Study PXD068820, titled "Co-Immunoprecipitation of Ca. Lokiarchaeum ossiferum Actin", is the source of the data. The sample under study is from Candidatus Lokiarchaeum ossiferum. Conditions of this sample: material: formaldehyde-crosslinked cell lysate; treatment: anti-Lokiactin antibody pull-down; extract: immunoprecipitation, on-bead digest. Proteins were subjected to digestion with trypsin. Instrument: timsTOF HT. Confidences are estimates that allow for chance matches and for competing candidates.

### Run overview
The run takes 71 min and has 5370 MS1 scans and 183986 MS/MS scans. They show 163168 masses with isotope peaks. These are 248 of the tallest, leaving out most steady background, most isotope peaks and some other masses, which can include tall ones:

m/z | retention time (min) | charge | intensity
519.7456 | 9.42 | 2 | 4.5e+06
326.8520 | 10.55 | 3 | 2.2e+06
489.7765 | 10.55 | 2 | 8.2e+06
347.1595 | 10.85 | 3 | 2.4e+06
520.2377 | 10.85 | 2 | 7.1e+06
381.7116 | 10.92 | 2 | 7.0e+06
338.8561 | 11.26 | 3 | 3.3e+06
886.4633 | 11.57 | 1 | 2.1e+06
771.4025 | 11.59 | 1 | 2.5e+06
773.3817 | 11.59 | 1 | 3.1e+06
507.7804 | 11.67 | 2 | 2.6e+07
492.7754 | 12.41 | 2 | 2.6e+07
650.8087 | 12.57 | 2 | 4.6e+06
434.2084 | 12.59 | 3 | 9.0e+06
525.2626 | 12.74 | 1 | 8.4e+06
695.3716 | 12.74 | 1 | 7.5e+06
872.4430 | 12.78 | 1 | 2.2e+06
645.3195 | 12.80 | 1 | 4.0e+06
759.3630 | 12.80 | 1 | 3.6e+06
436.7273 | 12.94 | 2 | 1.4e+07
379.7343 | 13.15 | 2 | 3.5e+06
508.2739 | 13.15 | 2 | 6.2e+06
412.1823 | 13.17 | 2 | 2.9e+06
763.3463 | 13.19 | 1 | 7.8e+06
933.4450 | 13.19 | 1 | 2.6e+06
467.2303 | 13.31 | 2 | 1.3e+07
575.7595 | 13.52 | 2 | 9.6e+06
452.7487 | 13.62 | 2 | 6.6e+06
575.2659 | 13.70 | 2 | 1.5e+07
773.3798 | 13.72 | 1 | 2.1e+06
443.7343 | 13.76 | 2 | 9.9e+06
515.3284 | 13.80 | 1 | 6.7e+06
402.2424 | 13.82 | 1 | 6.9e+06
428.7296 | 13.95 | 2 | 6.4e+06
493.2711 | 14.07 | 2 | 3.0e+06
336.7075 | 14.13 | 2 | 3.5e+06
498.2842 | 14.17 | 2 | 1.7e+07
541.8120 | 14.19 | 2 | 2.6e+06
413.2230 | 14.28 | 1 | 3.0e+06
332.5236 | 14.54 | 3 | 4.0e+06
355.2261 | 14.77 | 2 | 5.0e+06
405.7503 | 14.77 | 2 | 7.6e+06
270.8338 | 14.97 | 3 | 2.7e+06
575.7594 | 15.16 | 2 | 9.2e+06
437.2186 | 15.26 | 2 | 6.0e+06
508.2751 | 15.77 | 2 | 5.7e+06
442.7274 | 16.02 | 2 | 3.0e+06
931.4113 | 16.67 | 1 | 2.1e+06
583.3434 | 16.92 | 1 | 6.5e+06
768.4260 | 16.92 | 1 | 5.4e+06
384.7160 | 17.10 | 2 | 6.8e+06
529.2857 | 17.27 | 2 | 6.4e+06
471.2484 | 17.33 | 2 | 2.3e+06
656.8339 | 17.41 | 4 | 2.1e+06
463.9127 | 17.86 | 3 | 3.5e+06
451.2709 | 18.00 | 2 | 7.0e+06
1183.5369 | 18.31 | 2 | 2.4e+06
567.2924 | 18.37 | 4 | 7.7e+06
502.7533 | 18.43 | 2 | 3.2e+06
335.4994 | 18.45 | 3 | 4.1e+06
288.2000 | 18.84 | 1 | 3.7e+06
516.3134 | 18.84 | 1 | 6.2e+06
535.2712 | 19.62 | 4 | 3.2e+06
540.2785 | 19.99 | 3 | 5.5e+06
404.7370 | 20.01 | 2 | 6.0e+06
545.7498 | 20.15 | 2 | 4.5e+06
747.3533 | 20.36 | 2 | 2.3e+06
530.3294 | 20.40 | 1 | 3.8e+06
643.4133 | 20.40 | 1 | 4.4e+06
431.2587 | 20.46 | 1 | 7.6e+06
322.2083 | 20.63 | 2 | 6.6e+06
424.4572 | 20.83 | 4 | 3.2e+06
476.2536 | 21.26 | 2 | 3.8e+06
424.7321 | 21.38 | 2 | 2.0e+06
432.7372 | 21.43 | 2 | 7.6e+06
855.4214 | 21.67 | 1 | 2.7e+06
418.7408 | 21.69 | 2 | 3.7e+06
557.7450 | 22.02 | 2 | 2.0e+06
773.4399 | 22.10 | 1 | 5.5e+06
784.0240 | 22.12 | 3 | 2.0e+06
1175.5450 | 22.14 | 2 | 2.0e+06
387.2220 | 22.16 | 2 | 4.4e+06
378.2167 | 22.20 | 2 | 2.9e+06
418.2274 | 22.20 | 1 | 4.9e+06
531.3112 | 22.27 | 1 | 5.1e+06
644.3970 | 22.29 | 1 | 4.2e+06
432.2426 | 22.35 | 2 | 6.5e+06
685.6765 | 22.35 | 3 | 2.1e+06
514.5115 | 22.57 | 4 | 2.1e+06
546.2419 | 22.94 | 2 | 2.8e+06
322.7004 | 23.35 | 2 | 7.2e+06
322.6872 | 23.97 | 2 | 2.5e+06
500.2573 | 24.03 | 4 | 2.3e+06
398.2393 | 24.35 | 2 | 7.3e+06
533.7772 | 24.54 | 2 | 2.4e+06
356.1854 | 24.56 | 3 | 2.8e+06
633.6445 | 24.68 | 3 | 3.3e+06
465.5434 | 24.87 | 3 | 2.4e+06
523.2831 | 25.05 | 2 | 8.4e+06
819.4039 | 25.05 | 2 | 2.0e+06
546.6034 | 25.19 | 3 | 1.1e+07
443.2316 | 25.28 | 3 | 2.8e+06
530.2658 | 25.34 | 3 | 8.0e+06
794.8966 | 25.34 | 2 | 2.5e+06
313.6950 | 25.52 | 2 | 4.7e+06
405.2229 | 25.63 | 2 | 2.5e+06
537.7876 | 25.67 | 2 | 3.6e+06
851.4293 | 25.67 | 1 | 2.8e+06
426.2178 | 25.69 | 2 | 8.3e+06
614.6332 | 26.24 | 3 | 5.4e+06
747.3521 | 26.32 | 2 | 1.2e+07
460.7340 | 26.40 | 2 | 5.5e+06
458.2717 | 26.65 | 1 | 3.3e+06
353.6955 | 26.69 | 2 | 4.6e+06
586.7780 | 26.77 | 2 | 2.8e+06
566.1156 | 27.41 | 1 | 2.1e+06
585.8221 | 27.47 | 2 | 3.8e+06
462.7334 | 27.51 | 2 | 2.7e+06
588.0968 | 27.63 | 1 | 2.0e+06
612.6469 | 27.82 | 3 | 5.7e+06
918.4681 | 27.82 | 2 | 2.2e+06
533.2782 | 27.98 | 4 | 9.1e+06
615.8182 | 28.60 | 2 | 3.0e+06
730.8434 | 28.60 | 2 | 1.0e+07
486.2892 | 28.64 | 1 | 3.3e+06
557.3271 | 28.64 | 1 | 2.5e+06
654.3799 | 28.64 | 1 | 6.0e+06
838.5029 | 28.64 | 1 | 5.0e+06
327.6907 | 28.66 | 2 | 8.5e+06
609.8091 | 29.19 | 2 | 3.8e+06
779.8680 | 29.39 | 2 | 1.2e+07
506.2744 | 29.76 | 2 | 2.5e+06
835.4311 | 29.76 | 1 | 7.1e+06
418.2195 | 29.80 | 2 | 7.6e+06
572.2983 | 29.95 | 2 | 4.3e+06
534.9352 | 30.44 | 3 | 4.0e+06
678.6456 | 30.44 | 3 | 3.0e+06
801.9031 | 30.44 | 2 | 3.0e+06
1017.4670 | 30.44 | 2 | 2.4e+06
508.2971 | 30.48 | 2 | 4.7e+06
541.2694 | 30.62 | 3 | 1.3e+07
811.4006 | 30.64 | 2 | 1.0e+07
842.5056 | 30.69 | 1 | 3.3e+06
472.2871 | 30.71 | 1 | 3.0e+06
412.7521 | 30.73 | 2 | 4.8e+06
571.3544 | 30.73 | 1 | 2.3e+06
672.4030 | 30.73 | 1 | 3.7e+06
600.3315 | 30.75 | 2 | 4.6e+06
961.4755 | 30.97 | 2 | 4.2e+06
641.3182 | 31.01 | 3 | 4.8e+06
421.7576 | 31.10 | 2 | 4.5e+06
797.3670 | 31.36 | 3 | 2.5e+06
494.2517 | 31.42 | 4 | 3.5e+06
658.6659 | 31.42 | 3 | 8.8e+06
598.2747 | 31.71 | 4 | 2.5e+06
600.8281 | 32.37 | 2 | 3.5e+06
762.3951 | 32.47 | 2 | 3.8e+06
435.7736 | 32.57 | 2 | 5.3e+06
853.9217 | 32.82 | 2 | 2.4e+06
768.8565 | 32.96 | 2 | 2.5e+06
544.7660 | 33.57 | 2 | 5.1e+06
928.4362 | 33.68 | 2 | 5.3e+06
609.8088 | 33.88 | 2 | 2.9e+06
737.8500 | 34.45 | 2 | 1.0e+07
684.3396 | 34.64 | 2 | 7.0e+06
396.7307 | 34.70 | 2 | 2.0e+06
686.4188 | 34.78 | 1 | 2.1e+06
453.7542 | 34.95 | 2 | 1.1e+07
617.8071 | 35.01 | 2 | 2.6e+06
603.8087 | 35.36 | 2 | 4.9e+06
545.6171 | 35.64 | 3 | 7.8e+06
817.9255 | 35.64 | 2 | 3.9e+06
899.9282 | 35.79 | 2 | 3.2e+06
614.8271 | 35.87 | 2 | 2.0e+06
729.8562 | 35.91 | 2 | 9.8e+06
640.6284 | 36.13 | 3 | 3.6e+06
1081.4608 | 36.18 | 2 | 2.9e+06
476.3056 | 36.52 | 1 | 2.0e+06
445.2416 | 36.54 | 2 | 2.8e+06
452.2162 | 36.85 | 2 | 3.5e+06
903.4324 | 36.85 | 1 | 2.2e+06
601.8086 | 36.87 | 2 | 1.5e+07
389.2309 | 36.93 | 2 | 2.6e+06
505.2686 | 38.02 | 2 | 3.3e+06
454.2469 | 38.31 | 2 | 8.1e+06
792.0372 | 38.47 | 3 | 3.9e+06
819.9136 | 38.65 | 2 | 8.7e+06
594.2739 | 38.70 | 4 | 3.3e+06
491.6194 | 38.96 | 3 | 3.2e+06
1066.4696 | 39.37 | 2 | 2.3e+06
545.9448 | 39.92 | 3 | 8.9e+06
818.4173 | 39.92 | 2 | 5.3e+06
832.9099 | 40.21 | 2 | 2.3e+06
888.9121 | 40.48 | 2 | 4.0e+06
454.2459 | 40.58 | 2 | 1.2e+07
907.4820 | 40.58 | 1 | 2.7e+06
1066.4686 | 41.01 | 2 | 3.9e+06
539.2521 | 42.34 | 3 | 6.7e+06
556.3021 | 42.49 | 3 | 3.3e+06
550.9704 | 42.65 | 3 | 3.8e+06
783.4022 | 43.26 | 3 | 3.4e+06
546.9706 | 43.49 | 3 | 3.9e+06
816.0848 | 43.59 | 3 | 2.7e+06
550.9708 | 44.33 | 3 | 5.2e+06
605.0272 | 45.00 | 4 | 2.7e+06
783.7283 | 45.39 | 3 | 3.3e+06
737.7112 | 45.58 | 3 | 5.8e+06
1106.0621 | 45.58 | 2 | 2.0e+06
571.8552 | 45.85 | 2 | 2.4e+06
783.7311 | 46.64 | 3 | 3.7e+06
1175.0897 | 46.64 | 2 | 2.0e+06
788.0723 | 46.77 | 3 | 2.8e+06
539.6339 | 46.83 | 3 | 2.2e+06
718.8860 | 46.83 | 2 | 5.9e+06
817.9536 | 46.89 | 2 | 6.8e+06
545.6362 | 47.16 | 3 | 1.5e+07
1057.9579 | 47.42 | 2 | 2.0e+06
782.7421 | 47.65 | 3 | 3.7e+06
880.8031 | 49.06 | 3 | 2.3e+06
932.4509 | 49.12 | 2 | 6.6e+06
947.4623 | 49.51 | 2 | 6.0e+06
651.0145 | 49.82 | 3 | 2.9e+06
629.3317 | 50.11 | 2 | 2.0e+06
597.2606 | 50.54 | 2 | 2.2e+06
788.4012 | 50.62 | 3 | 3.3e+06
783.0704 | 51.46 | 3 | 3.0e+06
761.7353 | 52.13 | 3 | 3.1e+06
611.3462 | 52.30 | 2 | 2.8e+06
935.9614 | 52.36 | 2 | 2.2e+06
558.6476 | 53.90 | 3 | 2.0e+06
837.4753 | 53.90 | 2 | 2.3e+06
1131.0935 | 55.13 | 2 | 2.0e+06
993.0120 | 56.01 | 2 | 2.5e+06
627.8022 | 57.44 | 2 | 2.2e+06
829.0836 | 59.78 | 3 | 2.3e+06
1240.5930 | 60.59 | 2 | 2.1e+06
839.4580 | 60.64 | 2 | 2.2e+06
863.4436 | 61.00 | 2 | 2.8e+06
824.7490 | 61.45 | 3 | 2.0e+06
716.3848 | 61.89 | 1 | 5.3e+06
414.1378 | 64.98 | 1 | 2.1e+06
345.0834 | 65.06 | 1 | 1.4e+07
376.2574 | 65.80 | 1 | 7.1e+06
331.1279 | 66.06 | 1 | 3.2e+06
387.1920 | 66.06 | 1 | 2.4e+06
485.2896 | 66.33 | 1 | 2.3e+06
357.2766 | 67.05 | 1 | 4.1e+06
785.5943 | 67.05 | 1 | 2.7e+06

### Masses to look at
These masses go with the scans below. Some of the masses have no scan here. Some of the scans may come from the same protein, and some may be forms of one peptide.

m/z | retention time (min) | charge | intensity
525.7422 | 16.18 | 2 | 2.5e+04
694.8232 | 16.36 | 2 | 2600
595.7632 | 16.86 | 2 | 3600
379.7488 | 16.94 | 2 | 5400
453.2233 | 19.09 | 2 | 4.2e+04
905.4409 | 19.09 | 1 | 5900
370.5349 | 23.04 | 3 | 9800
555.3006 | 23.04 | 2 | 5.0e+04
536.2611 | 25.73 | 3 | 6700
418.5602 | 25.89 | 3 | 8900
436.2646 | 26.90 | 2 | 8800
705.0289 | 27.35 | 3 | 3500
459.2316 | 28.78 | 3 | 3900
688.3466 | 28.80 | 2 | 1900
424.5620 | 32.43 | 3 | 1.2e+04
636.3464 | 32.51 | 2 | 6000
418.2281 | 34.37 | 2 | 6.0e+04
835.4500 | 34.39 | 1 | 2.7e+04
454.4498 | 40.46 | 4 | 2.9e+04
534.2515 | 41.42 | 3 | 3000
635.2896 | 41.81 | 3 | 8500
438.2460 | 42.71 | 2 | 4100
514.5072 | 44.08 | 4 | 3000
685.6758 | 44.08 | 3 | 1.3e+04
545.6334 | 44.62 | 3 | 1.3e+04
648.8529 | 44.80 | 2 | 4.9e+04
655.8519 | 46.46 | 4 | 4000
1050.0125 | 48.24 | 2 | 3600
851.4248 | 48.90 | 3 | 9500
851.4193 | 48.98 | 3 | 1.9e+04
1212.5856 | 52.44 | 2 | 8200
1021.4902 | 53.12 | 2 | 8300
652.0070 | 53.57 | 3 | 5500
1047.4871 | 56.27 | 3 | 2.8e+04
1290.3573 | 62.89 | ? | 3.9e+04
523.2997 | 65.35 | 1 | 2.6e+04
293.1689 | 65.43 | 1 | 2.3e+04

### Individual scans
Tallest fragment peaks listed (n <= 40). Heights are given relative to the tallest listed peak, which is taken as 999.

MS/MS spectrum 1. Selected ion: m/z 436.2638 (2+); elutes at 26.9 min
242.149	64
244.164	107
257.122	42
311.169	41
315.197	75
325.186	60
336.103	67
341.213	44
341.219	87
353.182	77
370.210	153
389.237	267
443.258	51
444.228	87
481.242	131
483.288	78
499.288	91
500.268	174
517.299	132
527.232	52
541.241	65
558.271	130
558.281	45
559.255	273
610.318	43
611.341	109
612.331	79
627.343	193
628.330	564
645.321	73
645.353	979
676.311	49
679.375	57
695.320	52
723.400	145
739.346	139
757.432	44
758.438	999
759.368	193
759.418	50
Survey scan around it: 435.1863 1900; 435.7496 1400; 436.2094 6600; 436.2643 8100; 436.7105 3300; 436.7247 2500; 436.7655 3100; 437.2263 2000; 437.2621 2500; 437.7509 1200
ID: ILQQLEK (0.85)
Source protein: 30S ribosomal protein S19e (NEF87_001162, A0ABY6HPQ3)
Assigned peaks:
389.237  y3
517.299  y4
645.353  y5
758.438  y6
483.288  b4
499.288  y4-H2O
500.268  y4-NH3
627.343  y5-H2O
628.330  y5-NH3
242.149  LQ internal
257.122  QQ internal

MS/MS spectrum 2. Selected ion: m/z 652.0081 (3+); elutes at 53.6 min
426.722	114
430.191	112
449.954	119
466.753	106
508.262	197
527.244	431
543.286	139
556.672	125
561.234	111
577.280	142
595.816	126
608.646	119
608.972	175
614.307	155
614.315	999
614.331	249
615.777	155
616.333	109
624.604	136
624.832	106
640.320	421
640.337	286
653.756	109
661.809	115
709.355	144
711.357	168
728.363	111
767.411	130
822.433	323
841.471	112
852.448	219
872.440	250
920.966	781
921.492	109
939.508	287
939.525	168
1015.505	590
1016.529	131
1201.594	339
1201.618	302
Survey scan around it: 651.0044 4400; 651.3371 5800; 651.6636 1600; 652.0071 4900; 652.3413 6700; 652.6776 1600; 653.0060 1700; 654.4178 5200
ID: IPDSNLISVYSLDFDKK (0.90)
Source protein: Galactokinase (galK, A0ABY6HQW0)
Assigned peaks:
852.448  y7
426.722  y7 2+
1015.505  y8
508.262  y8 2+
1201.618  y10
872.440  y15 2+
920.966  y16 2+
614.315  y16 3+
527.244  b5
640.337  b6
939.508  b9
822.433  b8-H2O
921.492  b9-H2O
430.191  DSNL internal

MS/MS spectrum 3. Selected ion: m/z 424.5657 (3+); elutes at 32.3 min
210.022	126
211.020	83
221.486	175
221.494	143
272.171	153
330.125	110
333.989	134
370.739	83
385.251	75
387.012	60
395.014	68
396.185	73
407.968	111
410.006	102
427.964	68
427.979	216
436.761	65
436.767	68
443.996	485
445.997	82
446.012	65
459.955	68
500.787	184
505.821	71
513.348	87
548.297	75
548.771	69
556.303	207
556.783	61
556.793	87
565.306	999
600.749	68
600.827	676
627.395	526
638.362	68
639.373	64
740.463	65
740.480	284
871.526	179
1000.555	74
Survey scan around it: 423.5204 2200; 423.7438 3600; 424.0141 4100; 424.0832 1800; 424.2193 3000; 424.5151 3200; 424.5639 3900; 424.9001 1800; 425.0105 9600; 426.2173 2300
ID: AAEEMINKLPR (0.99)
Source protein: Uncharacterized protein (NEF87_002057, A0ABY6HTU5)
Assigned peaks:
272.171  y2
385.251  y3
513.348  y4
627.395  y5
740.480  y6
370.739  y6 2+
871.526  y7
1000.555  y8
500.787  y8 2+
565.306  y9 2+
600.827  y10 2+
556.303  y9-H2O 2+
556.793  y9-NH3 2+

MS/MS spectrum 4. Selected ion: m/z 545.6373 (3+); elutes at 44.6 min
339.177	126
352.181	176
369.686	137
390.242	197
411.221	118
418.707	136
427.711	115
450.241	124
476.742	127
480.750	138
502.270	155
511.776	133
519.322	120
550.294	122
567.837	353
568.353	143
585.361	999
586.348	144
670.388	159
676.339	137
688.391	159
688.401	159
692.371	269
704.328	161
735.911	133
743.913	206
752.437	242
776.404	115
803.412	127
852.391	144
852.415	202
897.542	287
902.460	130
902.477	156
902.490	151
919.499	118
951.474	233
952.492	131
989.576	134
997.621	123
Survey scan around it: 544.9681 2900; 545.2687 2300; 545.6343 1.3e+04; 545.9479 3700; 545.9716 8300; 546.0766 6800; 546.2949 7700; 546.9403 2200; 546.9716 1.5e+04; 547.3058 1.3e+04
ID: MQELHVNVVPVIEK (0.90)
Source protein: CBS domain-containing protein (NEF87_001692, A0ABY6HPI2)
Assigned peaks:
585.361  y5
897.542  y8
688.401  y12 2+
752.437  y13 2+
369.686  b6 2+
852.415  b7
951.474  b8
743.913  y13-NH3 2+

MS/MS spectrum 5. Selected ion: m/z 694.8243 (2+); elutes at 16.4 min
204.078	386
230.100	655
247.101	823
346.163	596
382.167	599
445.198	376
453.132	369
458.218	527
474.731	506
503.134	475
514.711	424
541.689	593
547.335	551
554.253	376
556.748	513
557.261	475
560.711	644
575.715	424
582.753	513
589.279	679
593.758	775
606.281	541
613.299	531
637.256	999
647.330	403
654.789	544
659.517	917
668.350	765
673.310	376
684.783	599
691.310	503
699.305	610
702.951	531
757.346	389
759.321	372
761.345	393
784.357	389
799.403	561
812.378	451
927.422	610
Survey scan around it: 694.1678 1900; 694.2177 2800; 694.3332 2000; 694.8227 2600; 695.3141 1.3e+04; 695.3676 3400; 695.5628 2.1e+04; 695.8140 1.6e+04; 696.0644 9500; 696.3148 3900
ID: QTGGTPASTNQVNN (0.60)
Source protein: CBS domain-containing protein (NEF87_001692, A0ABY6HPI2), if the peptide is right
Assigned peaks:
247.101  y2
445.198  b5
613.299  b7
759.321  y7-NH3
927.422  y9-NH3
784.357  b9-NH3

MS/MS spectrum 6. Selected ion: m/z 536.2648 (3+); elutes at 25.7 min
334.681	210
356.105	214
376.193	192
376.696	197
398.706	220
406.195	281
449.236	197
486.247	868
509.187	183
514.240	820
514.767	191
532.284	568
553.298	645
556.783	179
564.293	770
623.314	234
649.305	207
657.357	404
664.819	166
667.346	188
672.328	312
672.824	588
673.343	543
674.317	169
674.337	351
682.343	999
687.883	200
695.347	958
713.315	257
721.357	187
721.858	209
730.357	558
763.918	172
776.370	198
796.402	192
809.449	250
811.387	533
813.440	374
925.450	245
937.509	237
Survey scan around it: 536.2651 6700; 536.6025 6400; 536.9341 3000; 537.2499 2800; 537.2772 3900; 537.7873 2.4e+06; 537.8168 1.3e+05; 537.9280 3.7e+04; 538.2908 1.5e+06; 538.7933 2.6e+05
ID: FLRDYTEEDYKK (0.99)
Source protein: Galactokinase (galK, A0ABY6HQW0)
Assigned peaks:
553.298  y4
682.343  y5
811.387  y6
406.195  y6 2+
730.357  y11 2+
532.284  b4
695.347  b5
796.402  b6
398.706  b6 2+
925.450  b7
664.819  y10-H2O 2+
721.357  y11-H2O 2+
509.187  DYTE internal
721.858  y11-H2O 2+ isotope

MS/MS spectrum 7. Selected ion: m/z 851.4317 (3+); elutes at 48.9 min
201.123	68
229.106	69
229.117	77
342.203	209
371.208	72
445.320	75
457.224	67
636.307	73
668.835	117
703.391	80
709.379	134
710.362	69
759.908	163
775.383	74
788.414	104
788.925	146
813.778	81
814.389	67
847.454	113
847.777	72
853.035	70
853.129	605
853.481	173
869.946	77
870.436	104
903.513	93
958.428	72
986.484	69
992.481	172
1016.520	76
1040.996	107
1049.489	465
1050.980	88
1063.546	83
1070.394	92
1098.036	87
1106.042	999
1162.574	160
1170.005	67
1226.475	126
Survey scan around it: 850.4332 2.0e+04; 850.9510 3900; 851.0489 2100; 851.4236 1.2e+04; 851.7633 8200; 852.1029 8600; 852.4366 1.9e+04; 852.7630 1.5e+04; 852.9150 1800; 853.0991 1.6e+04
ID: DLIIDDEYGTISNEATVEEVAKK (0.90)
Source protein: CBS domain-containing protein (NEF87_001692, A0ABY6HPI2)
Assigned peaks:
445.320  y4
703.391  y6
903.513  y8
709.379  y13 2+
759.908  y14 2+
788.414  y15 2+
869.946  y16 2+
1049.489  y19 2+
1106.042  y20 2+
1162.574  y21 2+
775.383  y21 3+
229.117  b2
342.203  b3
814.389  b7
1040.996  y19-NH3 2+
201.123  a2

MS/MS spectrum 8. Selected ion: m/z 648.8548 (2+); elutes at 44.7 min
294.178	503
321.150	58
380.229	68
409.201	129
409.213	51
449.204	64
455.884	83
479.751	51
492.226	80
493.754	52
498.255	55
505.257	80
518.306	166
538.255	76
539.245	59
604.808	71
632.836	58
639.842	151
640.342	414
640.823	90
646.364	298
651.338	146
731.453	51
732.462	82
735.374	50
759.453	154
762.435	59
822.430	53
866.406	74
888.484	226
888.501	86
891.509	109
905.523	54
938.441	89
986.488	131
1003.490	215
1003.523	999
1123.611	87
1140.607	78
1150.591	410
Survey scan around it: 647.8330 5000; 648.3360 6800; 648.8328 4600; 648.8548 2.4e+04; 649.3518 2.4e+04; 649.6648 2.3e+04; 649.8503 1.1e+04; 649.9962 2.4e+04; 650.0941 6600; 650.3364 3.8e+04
ID: RITFQLEDFK (0.99)
Source protein: Uncharacterized protein (NEF87_002057, A0ABY6HTU5)
Assigned peaks:
294.178  y2
409.213  y3
538.255  y4
651.338  y5
1140.607  y9
518.306  b4
646.364  b5
759.453  b6
380.229  b6 2+
888.501  b7
1003.523  b8
1150.591  b9
505.257  y8-H2O 2+
986.488  b8-NH3
493.754  b8-NH3 2+
731.453  a6
639.842  precursor-H2O 2+
640.342  precursor-NH3 2+

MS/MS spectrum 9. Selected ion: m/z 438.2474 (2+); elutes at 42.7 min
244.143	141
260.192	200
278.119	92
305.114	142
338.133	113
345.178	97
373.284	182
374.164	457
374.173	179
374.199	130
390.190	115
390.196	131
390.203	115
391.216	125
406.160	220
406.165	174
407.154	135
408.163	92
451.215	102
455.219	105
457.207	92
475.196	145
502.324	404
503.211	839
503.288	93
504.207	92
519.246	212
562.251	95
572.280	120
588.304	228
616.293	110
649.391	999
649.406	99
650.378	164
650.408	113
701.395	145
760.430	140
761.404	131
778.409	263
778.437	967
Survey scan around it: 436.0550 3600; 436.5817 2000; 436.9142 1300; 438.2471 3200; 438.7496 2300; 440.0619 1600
ID: PEFELLK (0.98)
Source protein: Galactokinase (galK, A0ABY6HQW0)
Assigned peaks:
260.192  y2
373.284  y3
502.324  y4
649.391  y5
778.437  y6
374.173  b3
503.211  b4
616.293  b5
760.430  y6-H2O
761.404  y6-NH3
588.304  a5
390.203  FEL internal
406.160  EFE internal
503.288  FELL internal
519.246  EFEL internal

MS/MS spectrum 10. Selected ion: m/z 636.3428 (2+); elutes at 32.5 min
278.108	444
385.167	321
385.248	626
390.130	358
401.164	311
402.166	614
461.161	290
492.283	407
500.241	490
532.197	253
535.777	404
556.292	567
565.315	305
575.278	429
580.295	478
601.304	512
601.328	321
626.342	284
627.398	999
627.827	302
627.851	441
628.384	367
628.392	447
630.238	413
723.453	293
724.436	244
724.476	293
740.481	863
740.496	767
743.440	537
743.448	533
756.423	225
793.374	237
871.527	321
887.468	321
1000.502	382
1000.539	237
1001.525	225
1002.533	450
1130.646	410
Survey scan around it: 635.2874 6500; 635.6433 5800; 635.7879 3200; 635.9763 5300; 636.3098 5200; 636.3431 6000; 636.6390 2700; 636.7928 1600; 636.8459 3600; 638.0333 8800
The same neutral mass as scan 3, at another charge and at about the same time. Recurring here: scan 3's y5, y6, y7 and y9 2+.
ID: AAEEMINKLPR (0.99)
Source protein: Uncharacterized protein (NEF87_002057, A0ABY6HTU5)
Assigned peaks:
627.398  y5
740.481  y6
871.527  y7
565.315  y9 2+
401.164  b4
532.197  b5
1000.502  b9
723.453  y6-NH3
556.292  y9-H2O 2+
627.827  precursor-NH3 2+

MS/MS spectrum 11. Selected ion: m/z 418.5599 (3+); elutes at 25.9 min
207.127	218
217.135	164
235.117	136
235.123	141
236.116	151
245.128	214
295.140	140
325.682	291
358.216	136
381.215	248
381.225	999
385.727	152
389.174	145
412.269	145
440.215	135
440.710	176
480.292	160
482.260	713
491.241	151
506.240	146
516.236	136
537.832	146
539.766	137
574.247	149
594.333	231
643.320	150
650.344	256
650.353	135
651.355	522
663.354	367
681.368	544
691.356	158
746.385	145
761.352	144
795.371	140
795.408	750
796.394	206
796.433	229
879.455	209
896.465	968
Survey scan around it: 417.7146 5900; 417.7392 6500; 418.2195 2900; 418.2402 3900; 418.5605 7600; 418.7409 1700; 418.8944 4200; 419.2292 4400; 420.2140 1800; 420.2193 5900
ID: MIITNSNVPHK (0.99)
Source protein: Galactokinase (galK, A0ABY6HQW0)
Assigned peaks:
381.225  y3
480.292  y4
594.333  y5
681.368  y6
795.408  y7
896.465  y8
245.128  b2
358.216  b3
663.354  y6-H2O
440.215  y8-NH3 2+
643.320  b6-NH3
217.135  a2
235.117  PH internal

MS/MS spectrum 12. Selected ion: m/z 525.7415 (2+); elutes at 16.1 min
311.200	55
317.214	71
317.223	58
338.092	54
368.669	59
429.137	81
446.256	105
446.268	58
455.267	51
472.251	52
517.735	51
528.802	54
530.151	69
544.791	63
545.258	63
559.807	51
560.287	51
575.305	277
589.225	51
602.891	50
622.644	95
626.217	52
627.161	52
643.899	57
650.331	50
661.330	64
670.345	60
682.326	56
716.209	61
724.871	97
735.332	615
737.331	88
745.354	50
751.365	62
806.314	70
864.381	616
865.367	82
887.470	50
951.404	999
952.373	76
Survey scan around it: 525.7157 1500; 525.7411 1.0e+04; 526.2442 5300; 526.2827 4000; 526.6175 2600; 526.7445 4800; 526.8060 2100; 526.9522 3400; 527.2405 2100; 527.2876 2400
ID: VSEC[Carbamidomethyl]EEAVK (0.99)
Source protein: Galactokinase (galK, A0ABY6HQW0)
Assigned peaks:
317.223  y3
446.256  y4
575.305  y5
735.332  y6
864.381  y7
951.404  y8

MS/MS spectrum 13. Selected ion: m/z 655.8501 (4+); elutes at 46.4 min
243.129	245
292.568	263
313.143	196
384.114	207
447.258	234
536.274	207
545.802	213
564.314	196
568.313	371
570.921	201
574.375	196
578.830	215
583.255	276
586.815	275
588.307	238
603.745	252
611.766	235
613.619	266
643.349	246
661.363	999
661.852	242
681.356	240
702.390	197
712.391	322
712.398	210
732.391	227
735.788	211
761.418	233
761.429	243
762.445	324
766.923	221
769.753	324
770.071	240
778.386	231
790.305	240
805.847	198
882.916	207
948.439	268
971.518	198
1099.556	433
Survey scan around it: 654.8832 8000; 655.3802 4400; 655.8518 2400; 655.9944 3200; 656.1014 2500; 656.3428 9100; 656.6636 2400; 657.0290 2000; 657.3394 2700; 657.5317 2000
ID: FGYKPITYEVTPVEGVHEIWKK (0.60)
Source protein: Galactokinase (galK, A0ABY6HQW0), if the peptide is right
Assigned peaks:
574.375  y4
661.363  y11 2+
761.429  y13 2+
1099.556  b9

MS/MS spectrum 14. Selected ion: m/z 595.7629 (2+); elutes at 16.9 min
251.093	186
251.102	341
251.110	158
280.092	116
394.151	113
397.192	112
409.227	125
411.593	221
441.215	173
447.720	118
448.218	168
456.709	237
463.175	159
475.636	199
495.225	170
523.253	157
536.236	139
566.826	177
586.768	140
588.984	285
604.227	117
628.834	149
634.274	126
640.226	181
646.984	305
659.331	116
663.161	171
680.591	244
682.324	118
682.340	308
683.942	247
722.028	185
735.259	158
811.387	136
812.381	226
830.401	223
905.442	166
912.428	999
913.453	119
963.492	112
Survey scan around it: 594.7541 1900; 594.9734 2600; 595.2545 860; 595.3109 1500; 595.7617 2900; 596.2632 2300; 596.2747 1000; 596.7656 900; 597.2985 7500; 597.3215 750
ID: DYTEEDYKK (0.90)
Source protein: Galactokinase (galK, A0ABY6HQW0)
Assigned peaks:
682.340  y5
811.387  y6
912.428  y7
397.192  y6-H2O 2+
447.720  y7-H2O 2+
735.259  b6-H2O
251.102  a2
586.768  precursor-H2O 2+
536.236  EDYK internal

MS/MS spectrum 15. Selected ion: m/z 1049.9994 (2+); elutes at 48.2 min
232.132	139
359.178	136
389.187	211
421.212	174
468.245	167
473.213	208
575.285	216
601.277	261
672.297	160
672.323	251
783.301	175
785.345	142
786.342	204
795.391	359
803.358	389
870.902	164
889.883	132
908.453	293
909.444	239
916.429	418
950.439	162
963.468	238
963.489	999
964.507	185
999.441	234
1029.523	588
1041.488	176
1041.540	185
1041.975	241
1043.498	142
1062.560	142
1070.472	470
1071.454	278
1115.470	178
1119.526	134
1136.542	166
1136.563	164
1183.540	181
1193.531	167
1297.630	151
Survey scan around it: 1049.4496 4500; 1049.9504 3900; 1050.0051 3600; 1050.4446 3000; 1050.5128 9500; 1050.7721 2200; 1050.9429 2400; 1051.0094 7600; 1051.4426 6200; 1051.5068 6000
ID: MGAVNQAMLIDC[Carbamidomethyl]QSLEYR (0.90)
Source protein: Galactokinase (galK, A0ABY6HQW0)
Assigned peaks:
795.391  y6
1070.472  y8
1183.540  y9
870.902  y14 2+
359.178  b4
473.213  b5
601.277  b6
672.323  b7
803.358  b8
916.429  b9
1029.523  b10
785.345  b8-H2O
786.342  b8-NH3
1041.488  precursor-NH3 2+

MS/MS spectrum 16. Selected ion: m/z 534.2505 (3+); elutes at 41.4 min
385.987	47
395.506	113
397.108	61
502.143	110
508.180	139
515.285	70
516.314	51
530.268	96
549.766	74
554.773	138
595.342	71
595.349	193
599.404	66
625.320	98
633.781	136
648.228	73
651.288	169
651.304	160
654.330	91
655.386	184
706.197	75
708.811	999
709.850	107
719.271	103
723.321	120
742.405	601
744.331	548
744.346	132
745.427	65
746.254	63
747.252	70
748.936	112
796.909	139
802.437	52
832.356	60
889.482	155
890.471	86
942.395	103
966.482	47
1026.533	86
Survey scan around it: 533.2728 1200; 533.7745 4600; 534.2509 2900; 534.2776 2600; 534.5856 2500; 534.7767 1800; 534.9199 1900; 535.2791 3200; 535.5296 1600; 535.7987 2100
ID: LADDC[Carbamidomethyl]HFPEIIDR (0.99)
Source protein: HTH arsR-type domain-containing protein (NEF87_003836, A0ABY6HY92)
Assigned peaks:
516.314  y4
742.405  y6
889.482  y7
1026.533  y8
651.304  y10 2+
708.811  y11 2+
744.331  y12 2+

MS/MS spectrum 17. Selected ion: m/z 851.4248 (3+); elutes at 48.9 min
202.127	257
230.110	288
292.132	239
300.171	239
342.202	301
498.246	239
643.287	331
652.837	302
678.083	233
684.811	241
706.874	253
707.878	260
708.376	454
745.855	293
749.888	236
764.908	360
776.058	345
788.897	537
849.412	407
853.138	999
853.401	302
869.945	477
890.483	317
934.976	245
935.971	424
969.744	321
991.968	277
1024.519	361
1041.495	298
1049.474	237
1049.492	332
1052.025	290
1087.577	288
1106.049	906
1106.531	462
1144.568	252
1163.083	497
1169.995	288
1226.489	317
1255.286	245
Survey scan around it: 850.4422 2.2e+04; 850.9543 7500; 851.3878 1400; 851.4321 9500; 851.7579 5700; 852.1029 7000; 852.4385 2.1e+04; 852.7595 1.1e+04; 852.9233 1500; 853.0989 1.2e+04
The same precursor as scan 7 and at about the same time. The peaks in common include that scan's b3, y16 2+ and y19 2+.
ID: DLIIDDEYGTISNEATVEEVAKK (0.60)
Source protein: CBS domain-containing protein (NEF87_001692, A0ABY6HPI2), if the peptide is right
Assigned peaks:
652.837  y12 2+
869.945  y16 2+
1049.492  y19 2+
342.202  b3

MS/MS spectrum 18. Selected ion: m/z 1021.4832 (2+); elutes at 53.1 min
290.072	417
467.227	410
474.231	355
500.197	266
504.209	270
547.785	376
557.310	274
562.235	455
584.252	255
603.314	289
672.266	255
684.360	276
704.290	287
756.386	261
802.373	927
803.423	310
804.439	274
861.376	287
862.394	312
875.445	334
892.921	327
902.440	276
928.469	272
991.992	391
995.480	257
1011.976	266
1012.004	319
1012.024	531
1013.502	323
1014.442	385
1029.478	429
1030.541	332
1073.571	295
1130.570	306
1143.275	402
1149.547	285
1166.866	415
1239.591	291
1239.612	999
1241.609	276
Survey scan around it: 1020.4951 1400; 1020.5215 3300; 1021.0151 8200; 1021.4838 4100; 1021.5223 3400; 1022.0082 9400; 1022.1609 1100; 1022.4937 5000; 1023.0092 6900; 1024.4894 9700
ID: MGAVNQAMLIDCQSLEYR (0.30) or M[Oxidation]QDKISMEPYAKEEAQK (0.10)
The fragments do not clearly separate these candidates.
Source protein: Galactokinase (galK, A0ABY6HQW0), if the peptide is right
Assigned peaks, assuming the first:
467.227  y3
1239.612  y10
584.252  b6-NH3

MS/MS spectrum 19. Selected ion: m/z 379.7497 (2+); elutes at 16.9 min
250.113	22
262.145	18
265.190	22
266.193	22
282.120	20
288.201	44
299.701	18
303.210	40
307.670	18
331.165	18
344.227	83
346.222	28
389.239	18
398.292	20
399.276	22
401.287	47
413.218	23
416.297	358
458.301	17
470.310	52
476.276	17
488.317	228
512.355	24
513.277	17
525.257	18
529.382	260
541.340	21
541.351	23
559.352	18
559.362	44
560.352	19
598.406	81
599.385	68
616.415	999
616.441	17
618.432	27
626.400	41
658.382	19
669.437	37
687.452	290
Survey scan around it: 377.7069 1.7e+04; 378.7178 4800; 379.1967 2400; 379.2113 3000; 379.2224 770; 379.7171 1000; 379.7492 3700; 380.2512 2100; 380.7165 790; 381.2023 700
ID: AASLLRK (0.99)
Source protein: 30S ribosomal protein S19e (NEF87_001162, A0ABY6HPQ3)
Assigned peaks:
303.210  y2
416.297  y3
529.382  y4
265.190  y4 2+
616.415  y5
687.452  y6
344.227  y6 2+
399.276  y3-NH3
512.355  y4-NH3
598.406  y5-H2O
599.385  y5-NH3
299.701  y5-H2O 2+
669.437  y6-H2O
470.310  SLLR internal

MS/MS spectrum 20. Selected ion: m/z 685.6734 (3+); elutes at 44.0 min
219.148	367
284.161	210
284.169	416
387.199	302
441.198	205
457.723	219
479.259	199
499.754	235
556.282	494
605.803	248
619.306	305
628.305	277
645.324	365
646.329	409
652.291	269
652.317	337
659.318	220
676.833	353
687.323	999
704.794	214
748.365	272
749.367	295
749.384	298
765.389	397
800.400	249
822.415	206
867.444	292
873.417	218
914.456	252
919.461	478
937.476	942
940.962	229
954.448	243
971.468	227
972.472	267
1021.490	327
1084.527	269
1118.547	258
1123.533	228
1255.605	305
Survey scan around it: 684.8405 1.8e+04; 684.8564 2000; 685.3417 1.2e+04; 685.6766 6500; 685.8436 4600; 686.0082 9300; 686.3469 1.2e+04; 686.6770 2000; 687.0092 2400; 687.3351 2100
ID: ALQSHDLTAFGNLMNASHK (0.99)
Source protein: Galactokinase (galK, A0ABY6HQW0)
Assigned peaks:
284.169  y2
556.282  y5
687.323  y6
800.400  y7
914.456  y8
457.723  y8 2+
971.468  y9
1118.547  y10
652.317  b6
765.389  b7
937.476  b9
1084.527  b10
1255.605  b12
628.305  b12 2+
954.448  y9-NH3
748.365  b7-NH3
919.461  b9-H2O
1123.533  b11-H2O
619.306  b12-H2O 2+
972.472  y9 isotope

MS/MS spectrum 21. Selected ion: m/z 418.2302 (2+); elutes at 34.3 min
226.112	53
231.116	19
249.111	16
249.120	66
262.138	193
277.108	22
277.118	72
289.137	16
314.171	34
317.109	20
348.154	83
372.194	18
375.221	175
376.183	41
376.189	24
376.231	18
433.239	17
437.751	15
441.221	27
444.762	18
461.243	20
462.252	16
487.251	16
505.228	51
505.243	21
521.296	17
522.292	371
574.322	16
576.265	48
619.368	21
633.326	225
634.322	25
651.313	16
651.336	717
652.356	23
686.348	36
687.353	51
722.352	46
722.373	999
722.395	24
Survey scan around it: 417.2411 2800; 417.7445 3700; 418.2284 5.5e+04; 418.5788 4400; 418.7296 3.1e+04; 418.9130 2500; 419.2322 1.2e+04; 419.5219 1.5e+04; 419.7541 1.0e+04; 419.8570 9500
ID: LAEFLDK (0.99)
Source protein: Uncharacterized protein (NEF87_002057, A0ABY6HTU5)
Assigned peaks:
262.138  y2
375.221  y3
522.292  y4
651.336  y5
722.373  y6
314.171  b3
461.243  b4
574.322  b5
633.326  y5-H2O
277.118  EF internal
348.154  AEF internal
376.189  FLD internal
505.228  EFLD internal

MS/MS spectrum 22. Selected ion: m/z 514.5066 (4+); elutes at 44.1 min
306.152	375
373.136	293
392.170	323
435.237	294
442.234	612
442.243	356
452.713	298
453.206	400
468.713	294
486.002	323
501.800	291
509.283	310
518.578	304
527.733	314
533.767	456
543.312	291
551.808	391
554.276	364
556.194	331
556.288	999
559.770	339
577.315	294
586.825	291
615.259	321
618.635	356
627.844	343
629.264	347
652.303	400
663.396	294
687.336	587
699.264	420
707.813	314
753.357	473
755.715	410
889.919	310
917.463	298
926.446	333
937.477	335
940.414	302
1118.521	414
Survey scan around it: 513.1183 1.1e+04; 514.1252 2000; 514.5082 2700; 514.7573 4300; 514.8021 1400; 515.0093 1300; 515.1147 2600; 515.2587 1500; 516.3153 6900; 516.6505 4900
The same neutral mass as scan 20, at another charge and at about the same time. Shared peaks include scan 20's b6, b9, y5 and y6.
ID: ALQSHDLTAFGNLMNASHK (0.90)
Source protein: Galactokinase (galK, A0ABY6HQW0)
Assigned peaks:
442.243  y4
556.288  y5
687.336  y6
1118.521  y10
559.770  y10 2+
652.303  b6
937.477  b9
533.767  b10-H2O 2+

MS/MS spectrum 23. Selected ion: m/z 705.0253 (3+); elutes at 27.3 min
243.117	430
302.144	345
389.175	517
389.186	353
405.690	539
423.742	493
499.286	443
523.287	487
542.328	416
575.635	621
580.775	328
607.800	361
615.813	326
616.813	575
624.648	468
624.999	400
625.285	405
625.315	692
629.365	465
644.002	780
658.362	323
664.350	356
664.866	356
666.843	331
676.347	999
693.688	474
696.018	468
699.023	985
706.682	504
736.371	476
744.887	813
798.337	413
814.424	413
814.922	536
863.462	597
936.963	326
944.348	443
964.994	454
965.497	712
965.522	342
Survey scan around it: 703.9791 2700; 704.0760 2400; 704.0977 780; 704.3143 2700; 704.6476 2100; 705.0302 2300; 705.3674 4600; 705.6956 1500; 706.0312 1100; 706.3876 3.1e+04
ID: SPGFVHYNHSASGSGAIIRR (0.60)
Source protein: 30S ribosomal protein S19e (NEF87_001162, A0ABY6HPQ3), if the peptide is right
Assigned peaks:
744.887  y14 2+
964.994  y18 2+
389.186  b4
625.315  b6
736.371  y14-NH3 2+
699.023  precursor-H2O 3+
965.497  y18 2+ isotope

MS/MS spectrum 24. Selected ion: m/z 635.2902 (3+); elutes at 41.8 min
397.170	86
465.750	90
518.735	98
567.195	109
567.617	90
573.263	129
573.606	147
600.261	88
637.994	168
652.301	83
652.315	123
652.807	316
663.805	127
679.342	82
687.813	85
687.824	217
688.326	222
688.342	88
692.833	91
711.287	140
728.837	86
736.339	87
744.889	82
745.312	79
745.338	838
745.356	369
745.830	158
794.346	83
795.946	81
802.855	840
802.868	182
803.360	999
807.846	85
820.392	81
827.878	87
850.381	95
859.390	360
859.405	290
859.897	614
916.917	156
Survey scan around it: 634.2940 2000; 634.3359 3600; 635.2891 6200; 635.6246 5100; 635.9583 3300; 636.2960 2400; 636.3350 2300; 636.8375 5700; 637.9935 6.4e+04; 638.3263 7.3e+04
ID: ADLDDADEEVERLEER (0.99)
Source protein: Uncharacterized protein (NEF87_001350, A0ABY6HNT1)
Assigned peaks:
465.750  y7 2+
652.315  y10 2+
687.824  y11 2+
745.338  y12 2+
802.855  y13 2+
859.390  y14 2+
573.263  y14 3+
916.917  y15 2+
736.339  b13 2+
794.346  y13-NH3 2+
850.381  y14-H2O 2+
397.170  b4-H2O
688.326  y11 2+ isotope
803.360  y13 2+ isotope
859.897  y14 2+ isotope

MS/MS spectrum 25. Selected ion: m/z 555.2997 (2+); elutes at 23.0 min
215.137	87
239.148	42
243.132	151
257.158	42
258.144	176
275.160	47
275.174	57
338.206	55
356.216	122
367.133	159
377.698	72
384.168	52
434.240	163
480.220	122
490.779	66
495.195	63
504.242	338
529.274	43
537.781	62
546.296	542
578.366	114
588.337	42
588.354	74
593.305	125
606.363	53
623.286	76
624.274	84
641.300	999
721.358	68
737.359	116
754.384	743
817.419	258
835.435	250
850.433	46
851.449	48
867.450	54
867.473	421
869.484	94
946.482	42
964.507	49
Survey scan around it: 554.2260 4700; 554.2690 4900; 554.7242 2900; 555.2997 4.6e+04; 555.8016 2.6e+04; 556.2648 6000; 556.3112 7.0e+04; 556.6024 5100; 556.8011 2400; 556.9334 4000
ID: ELLIHNDQK (0.99)
Source protein: Uncharacterized protein (NEF87_002057, A0ABY6HTU5)
Assigned peaks:
275.174  y2
504.242  y4
641.300  y5
754.384  y6
377.698  y6 2+
867.473  y7
434.240  y7 2+
490.779  y8 2+
243.132  b2
356.216  b3
606.363  b5
835.435  b7
258.144  y2-NH3
623.286  y5-H2O
624.274  y5-NH3
737.359  y6-NH3
850.433  y7-NH3
338.206  b3-H2O
588.354  b5-H2O
817.419  b7-H2O
946.482  b8-NH3
215.137  a2
578.366  a5
546.296  precursor-H2O 2+
480.220  IHND internal
495.195  HNDQ internal

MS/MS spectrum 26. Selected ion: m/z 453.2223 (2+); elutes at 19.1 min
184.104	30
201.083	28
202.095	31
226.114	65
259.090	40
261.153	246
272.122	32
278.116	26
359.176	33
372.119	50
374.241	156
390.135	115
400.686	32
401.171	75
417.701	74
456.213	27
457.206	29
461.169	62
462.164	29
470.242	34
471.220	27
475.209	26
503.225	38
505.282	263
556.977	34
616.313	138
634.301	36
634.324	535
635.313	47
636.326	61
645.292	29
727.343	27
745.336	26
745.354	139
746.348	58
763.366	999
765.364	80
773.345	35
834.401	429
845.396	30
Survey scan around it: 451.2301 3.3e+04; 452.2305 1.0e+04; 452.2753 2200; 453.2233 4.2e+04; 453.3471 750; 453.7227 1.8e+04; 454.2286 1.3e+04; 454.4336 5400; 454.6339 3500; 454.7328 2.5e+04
Relative to scan 10, the neutral mass is about 366.24 Da lighter. Recurring here: that scan's b4. Shifted by that mass: that scan's y5 to 261.153 (y2 here), y6 to 374.241 (y3 here), y7 to 505.282 (y4 here).
ID: AAEEMINK (0.99)
Source protein: Uncharacterized protein (NEF87_002057, A0ABY6HTU5)
Assigned peaks:
261.153  y2
374.241  y3
505.282  y4
634.324  y5
763.366  y6
834.401  y7
417.701  y7 2+
272.122  b3
401.171  b4
645.292  b6
616.313  y5-H2O
745.354  y6-H2O
746.348  y6-NH3
359.176  MIN internal
390.135  EEM internal
461.169  AEEM internal

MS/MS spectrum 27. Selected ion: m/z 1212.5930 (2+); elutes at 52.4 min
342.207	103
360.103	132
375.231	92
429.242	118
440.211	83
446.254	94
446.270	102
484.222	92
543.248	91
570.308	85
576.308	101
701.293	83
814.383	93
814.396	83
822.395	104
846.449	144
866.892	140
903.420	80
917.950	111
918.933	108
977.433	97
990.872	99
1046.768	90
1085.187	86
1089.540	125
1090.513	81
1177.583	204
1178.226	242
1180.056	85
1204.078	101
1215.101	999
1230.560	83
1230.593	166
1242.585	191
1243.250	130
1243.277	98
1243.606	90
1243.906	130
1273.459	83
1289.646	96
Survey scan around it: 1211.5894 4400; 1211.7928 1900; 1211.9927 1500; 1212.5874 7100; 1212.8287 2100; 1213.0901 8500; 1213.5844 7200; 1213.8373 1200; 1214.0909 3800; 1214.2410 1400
ID: DLIIDDEYGTISNEATVEEVAK (0.90)
Source protein: CBS domain-containing protein (NEF87_001692, A0ABY6HPI2)
Assigned peaks:
446.254  y4
846.449  y8
1089.540  y10
1289.646  y12
342.207  b3
570.308  b5
814.383  b7
977.433  b8
429.242  y4-NH3
918.933  y17-H2O 2+
1230.593  b11-H2O
1204.078  precursor-NH3 2+
360.103  DDE internal

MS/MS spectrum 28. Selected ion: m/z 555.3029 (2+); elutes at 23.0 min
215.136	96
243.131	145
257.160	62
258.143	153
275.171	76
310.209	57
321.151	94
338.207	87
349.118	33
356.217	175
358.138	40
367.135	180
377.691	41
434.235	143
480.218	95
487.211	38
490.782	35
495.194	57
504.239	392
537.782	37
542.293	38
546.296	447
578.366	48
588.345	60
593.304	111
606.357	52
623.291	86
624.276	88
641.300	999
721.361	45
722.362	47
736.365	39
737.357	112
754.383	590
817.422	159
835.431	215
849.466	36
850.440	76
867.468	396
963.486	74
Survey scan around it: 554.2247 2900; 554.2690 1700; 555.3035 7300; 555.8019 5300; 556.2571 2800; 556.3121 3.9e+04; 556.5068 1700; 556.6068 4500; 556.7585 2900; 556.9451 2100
Same precursor as scan 25 and at about the same time. Shared peaks include that scan's y2, y4, y5, y6, y6 2+, y7, y7 2+ and y8 2+.
ID: ELLIHNDQK (0.99)
Source protein: Uncharacterized protein (NEF87_002057, A0ABY6HTU5)
Assigned peaks:
275.171  y2
504.239  y4
641.300  y5
321.151  y5 2+
754.383  y6
377.691  y6 2+
867.468  y7
434.235  y7 2+
490.782  y8 2+
243.131  b2
356.217  b3
606.357  b5
835.431  b7
963.486  b8
257.160  y2-H2O
258.143  y2-NH3
487.211  y4-NH3
623.291  y5-H2O
624.276  y5-NH3
736.365  y6-H2O
737.357  y6-NH3
849.466  y7-H2O
850.440  y7-NH3
338.207  b3-H2O
588.345  b5-H2O
817.422  b7-H2O
215.136  a2
578.366  a5
546.296  precursor-H2O 2+
358.138  NDQ internal
367.135  HND internal
480.218  IHND internal
495.194  HNDQ internal

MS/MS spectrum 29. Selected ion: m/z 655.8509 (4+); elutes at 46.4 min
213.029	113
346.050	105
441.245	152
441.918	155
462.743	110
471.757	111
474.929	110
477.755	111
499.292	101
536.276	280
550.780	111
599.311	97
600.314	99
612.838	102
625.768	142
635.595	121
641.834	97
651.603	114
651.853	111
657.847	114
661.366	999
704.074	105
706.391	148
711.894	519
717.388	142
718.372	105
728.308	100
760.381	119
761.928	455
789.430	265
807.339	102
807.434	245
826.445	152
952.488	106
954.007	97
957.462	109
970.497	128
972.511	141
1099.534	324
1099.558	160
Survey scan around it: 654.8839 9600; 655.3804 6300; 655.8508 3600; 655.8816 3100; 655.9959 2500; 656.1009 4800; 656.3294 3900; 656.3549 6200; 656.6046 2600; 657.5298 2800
ID: FGYKPITYEVTPVEGVHEIWKK (0.90)
Source protein: Galactokinase (galK, A0ABY6HQW0)
Assigned peaks:
612.838  y10 2+
661.366  y11 2+
441.245  y11 3+
711.894  y12 2+
474.929  y12 3+
706.391  b6
807.434  b7
970.497  b8
1099.534  b9
789.430  b7-H2O
952.488  b8-H2O
651.603  precursor-NH3 4+
651.853  precursor-NH3 4+ isotope

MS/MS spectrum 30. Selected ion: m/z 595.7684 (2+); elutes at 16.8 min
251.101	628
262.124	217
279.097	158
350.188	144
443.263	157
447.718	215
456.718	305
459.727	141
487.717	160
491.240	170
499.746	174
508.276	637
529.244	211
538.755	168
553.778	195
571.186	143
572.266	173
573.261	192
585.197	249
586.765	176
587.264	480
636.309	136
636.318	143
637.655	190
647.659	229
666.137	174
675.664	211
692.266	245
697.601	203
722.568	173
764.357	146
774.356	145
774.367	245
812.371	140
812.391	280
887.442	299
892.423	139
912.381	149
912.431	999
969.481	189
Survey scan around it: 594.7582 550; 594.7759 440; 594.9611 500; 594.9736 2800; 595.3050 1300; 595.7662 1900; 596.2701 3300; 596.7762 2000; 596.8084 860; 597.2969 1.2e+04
ID: DYTEEDYKK (0.60)
Source protein: Galactokinase (galK, A0ABY6HQW0), if the peptide is right
Assigned peaks:
912.431  y7
456.718  y7 2+
279.097  b2
447.718  y7-H2O 2+
529.244  y8-H2O 2+
251.101  a2
586.765  precursor-H2O 2+

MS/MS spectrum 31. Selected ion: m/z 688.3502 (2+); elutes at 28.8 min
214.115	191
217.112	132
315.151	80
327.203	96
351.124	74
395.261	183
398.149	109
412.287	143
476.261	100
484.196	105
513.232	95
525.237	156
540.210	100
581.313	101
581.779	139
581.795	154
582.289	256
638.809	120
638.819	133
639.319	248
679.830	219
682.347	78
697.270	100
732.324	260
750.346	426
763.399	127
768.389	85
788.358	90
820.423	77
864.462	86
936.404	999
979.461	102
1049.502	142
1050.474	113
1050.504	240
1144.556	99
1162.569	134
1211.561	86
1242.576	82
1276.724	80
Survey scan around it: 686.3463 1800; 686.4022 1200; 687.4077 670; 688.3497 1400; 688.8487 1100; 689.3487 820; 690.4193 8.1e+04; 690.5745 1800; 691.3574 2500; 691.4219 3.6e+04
ID: VNLIGEHTDYSK (0.99)
Source protein: Galactokinase (galK, A0ABY6HQW0)
Assigned peaks:
750.346  y6
936.404  y8
1049.502  y9
1162.569  y10
581.795  y10 2+
638.809  y11 2+
214.115  b2
327.203  b3
763.399  b7
864.462  b8
732.324  y6-H2O
1144.556  y10-H2O
1211.561  b11-H2O
679.830  precursor-NH3 2+

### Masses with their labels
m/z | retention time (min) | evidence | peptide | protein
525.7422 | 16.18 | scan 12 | VSEC[Carbamidomethyl]EEAVK | galK
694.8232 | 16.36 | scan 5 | QTGGTPASTNQVNN (uncertain) | CBS domain-containing protein (A0ABY6HPI2), if the peptide is right
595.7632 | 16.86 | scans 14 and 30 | DYTEEDYKK | galK
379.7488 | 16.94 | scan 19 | AASLLRK | 30S ribosomal protein S19e (A0ABY6HPQ3)
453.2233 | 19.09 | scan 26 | AAEEMINK | Uncharacterized protein (A0ABY6HTU5)
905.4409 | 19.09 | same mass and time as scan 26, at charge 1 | AAEEMINK | Uncharacterized protein (A0ABY6HTU5)
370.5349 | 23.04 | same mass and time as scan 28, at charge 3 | ELLIHNDQK | Uncharacterized protein (A0ABY6HTU5)
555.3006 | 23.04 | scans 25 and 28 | ELLIHNDQK | Uncharacterized protein (A0ABY6HTU5)
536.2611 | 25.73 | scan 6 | FLRDYTEEDYKK | galK
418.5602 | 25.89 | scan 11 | MIITNSNVPHK | galK
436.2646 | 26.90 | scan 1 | ILQQLEK | 30S ribosomal protein S19e (A0ABY6HPQ3)
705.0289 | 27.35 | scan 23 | SPGFVHYNHSASGSGAIIRR (uncertain) | 30S ribosomal protein S19e (A0ABY6HPQ3), if the peptide is right
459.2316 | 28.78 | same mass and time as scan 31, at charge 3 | VNLIGEHTDYSK | galK
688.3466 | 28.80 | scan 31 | VNLIGEHTDYSK | galK
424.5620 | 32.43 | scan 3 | AAEEMINKLPR | Uncharacterized protein (A0ABY6HTU5)
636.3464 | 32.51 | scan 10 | AAEEMINKLPR | Uncharacterized protein (A0ABY6HTU5)
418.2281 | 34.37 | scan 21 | LAEFLDK | Uncharacterized protein (A0ABY6HTU5)
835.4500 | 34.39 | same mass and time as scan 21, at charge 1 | LAEFLDK | Uncharacterized protein (A0ABY6HTU5)
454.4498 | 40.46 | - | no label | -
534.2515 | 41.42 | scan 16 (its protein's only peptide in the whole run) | LADDC[Carbamidomethyl]HFPEIIDR | HTH arsR-type domain-containing protein (A0ABY6HY92) (rests on one peptide)
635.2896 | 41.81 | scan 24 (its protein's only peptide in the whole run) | ADLDDADEEVERLEER | Uncharacterized protein (A0ABY6HNT1) (rests on one peptide)
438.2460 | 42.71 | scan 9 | PEFELLK | galK
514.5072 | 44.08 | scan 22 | ALQSHDLTAFGNLMNASHK | galK
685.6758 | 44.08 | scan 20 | ALQSHDLTAFGNLMNASHK | galK
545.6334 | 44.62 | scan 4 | MQELHVNVVPVIEK | CBS domain-containing protein (A0ABY6HPI2)
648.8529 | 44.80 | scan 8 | RITFQLEDFK | Uncharacterized protein (A0ABY6HTU5)
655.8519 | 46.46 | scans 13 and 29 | FGYKPITYEVTPVEGVHEIWKK | galK
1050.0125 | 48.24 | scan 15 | MGAVNQAMLIDC[Carbamidomethyl]QSLEYR | galK
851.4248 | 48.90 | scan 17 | DLIIDDEYGTISNEATVEEVAKK (uncertain) | CBS domain-containing protein (A0ABY6HPI2), if the peptide is right
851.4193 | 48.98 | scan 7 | DLIIDDEYGTISNEATVEEVAKK | CBS domain-containing protein (A0ABY6HPI2)
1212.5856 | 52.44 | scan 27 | DLIIDDEYGTISNEATVEEVAK | CBS domain-containing protein (A0ABY6HPI2)
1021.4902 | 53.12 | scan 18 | MGAVNQAMLIDCQSLEYR (only a guess) | galK, if the peptide is right
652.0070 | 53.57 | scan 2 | IPDSNLISVYSLDFDKK | galK
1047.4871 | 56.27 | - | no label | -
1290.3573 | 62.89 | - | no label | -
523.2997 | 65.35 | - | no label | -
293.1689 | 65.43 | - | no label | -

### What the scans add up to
- Scans 1 and 19: 2 peptides of 30S ribosomal protein S19e (NEF87_001162, A0ABY6HPQ3). These scans cover residues 25-31 and 70-76 of its 114 residues. Scan 23 may belong here too.
- Scans 2, 6, 9, 11, 12, 14, 15, 20, 22, 29 and 31: 10 peptides of Galactokinase (galK, A0ABY6HQW0). These scans cover residues 2-8, 29-40, 59-75, 178-195, 206-216, 226-234, 244-255, 284-302 and 365-386 of its 386 residues. Scans 13, 18 and 30 may belong here too.
- Scans 3, 8, 10, 21, 25, 26 and 28: 5 peptides of Uncharacterized protein (NEF87_002057, A0ABY6HTU5). These scans cover residues 15-23, 34-40, 45-55 and 67-76 of its 76 residues.
- Scans 4, 7 and 27: 3 peptides of CBS domain-containing protein (NEF87_001692, A0ABY6HPI2). These scans cover residues 12-34 and 101-114 of its 322 residues. Scans 5 and 17 may belong here too.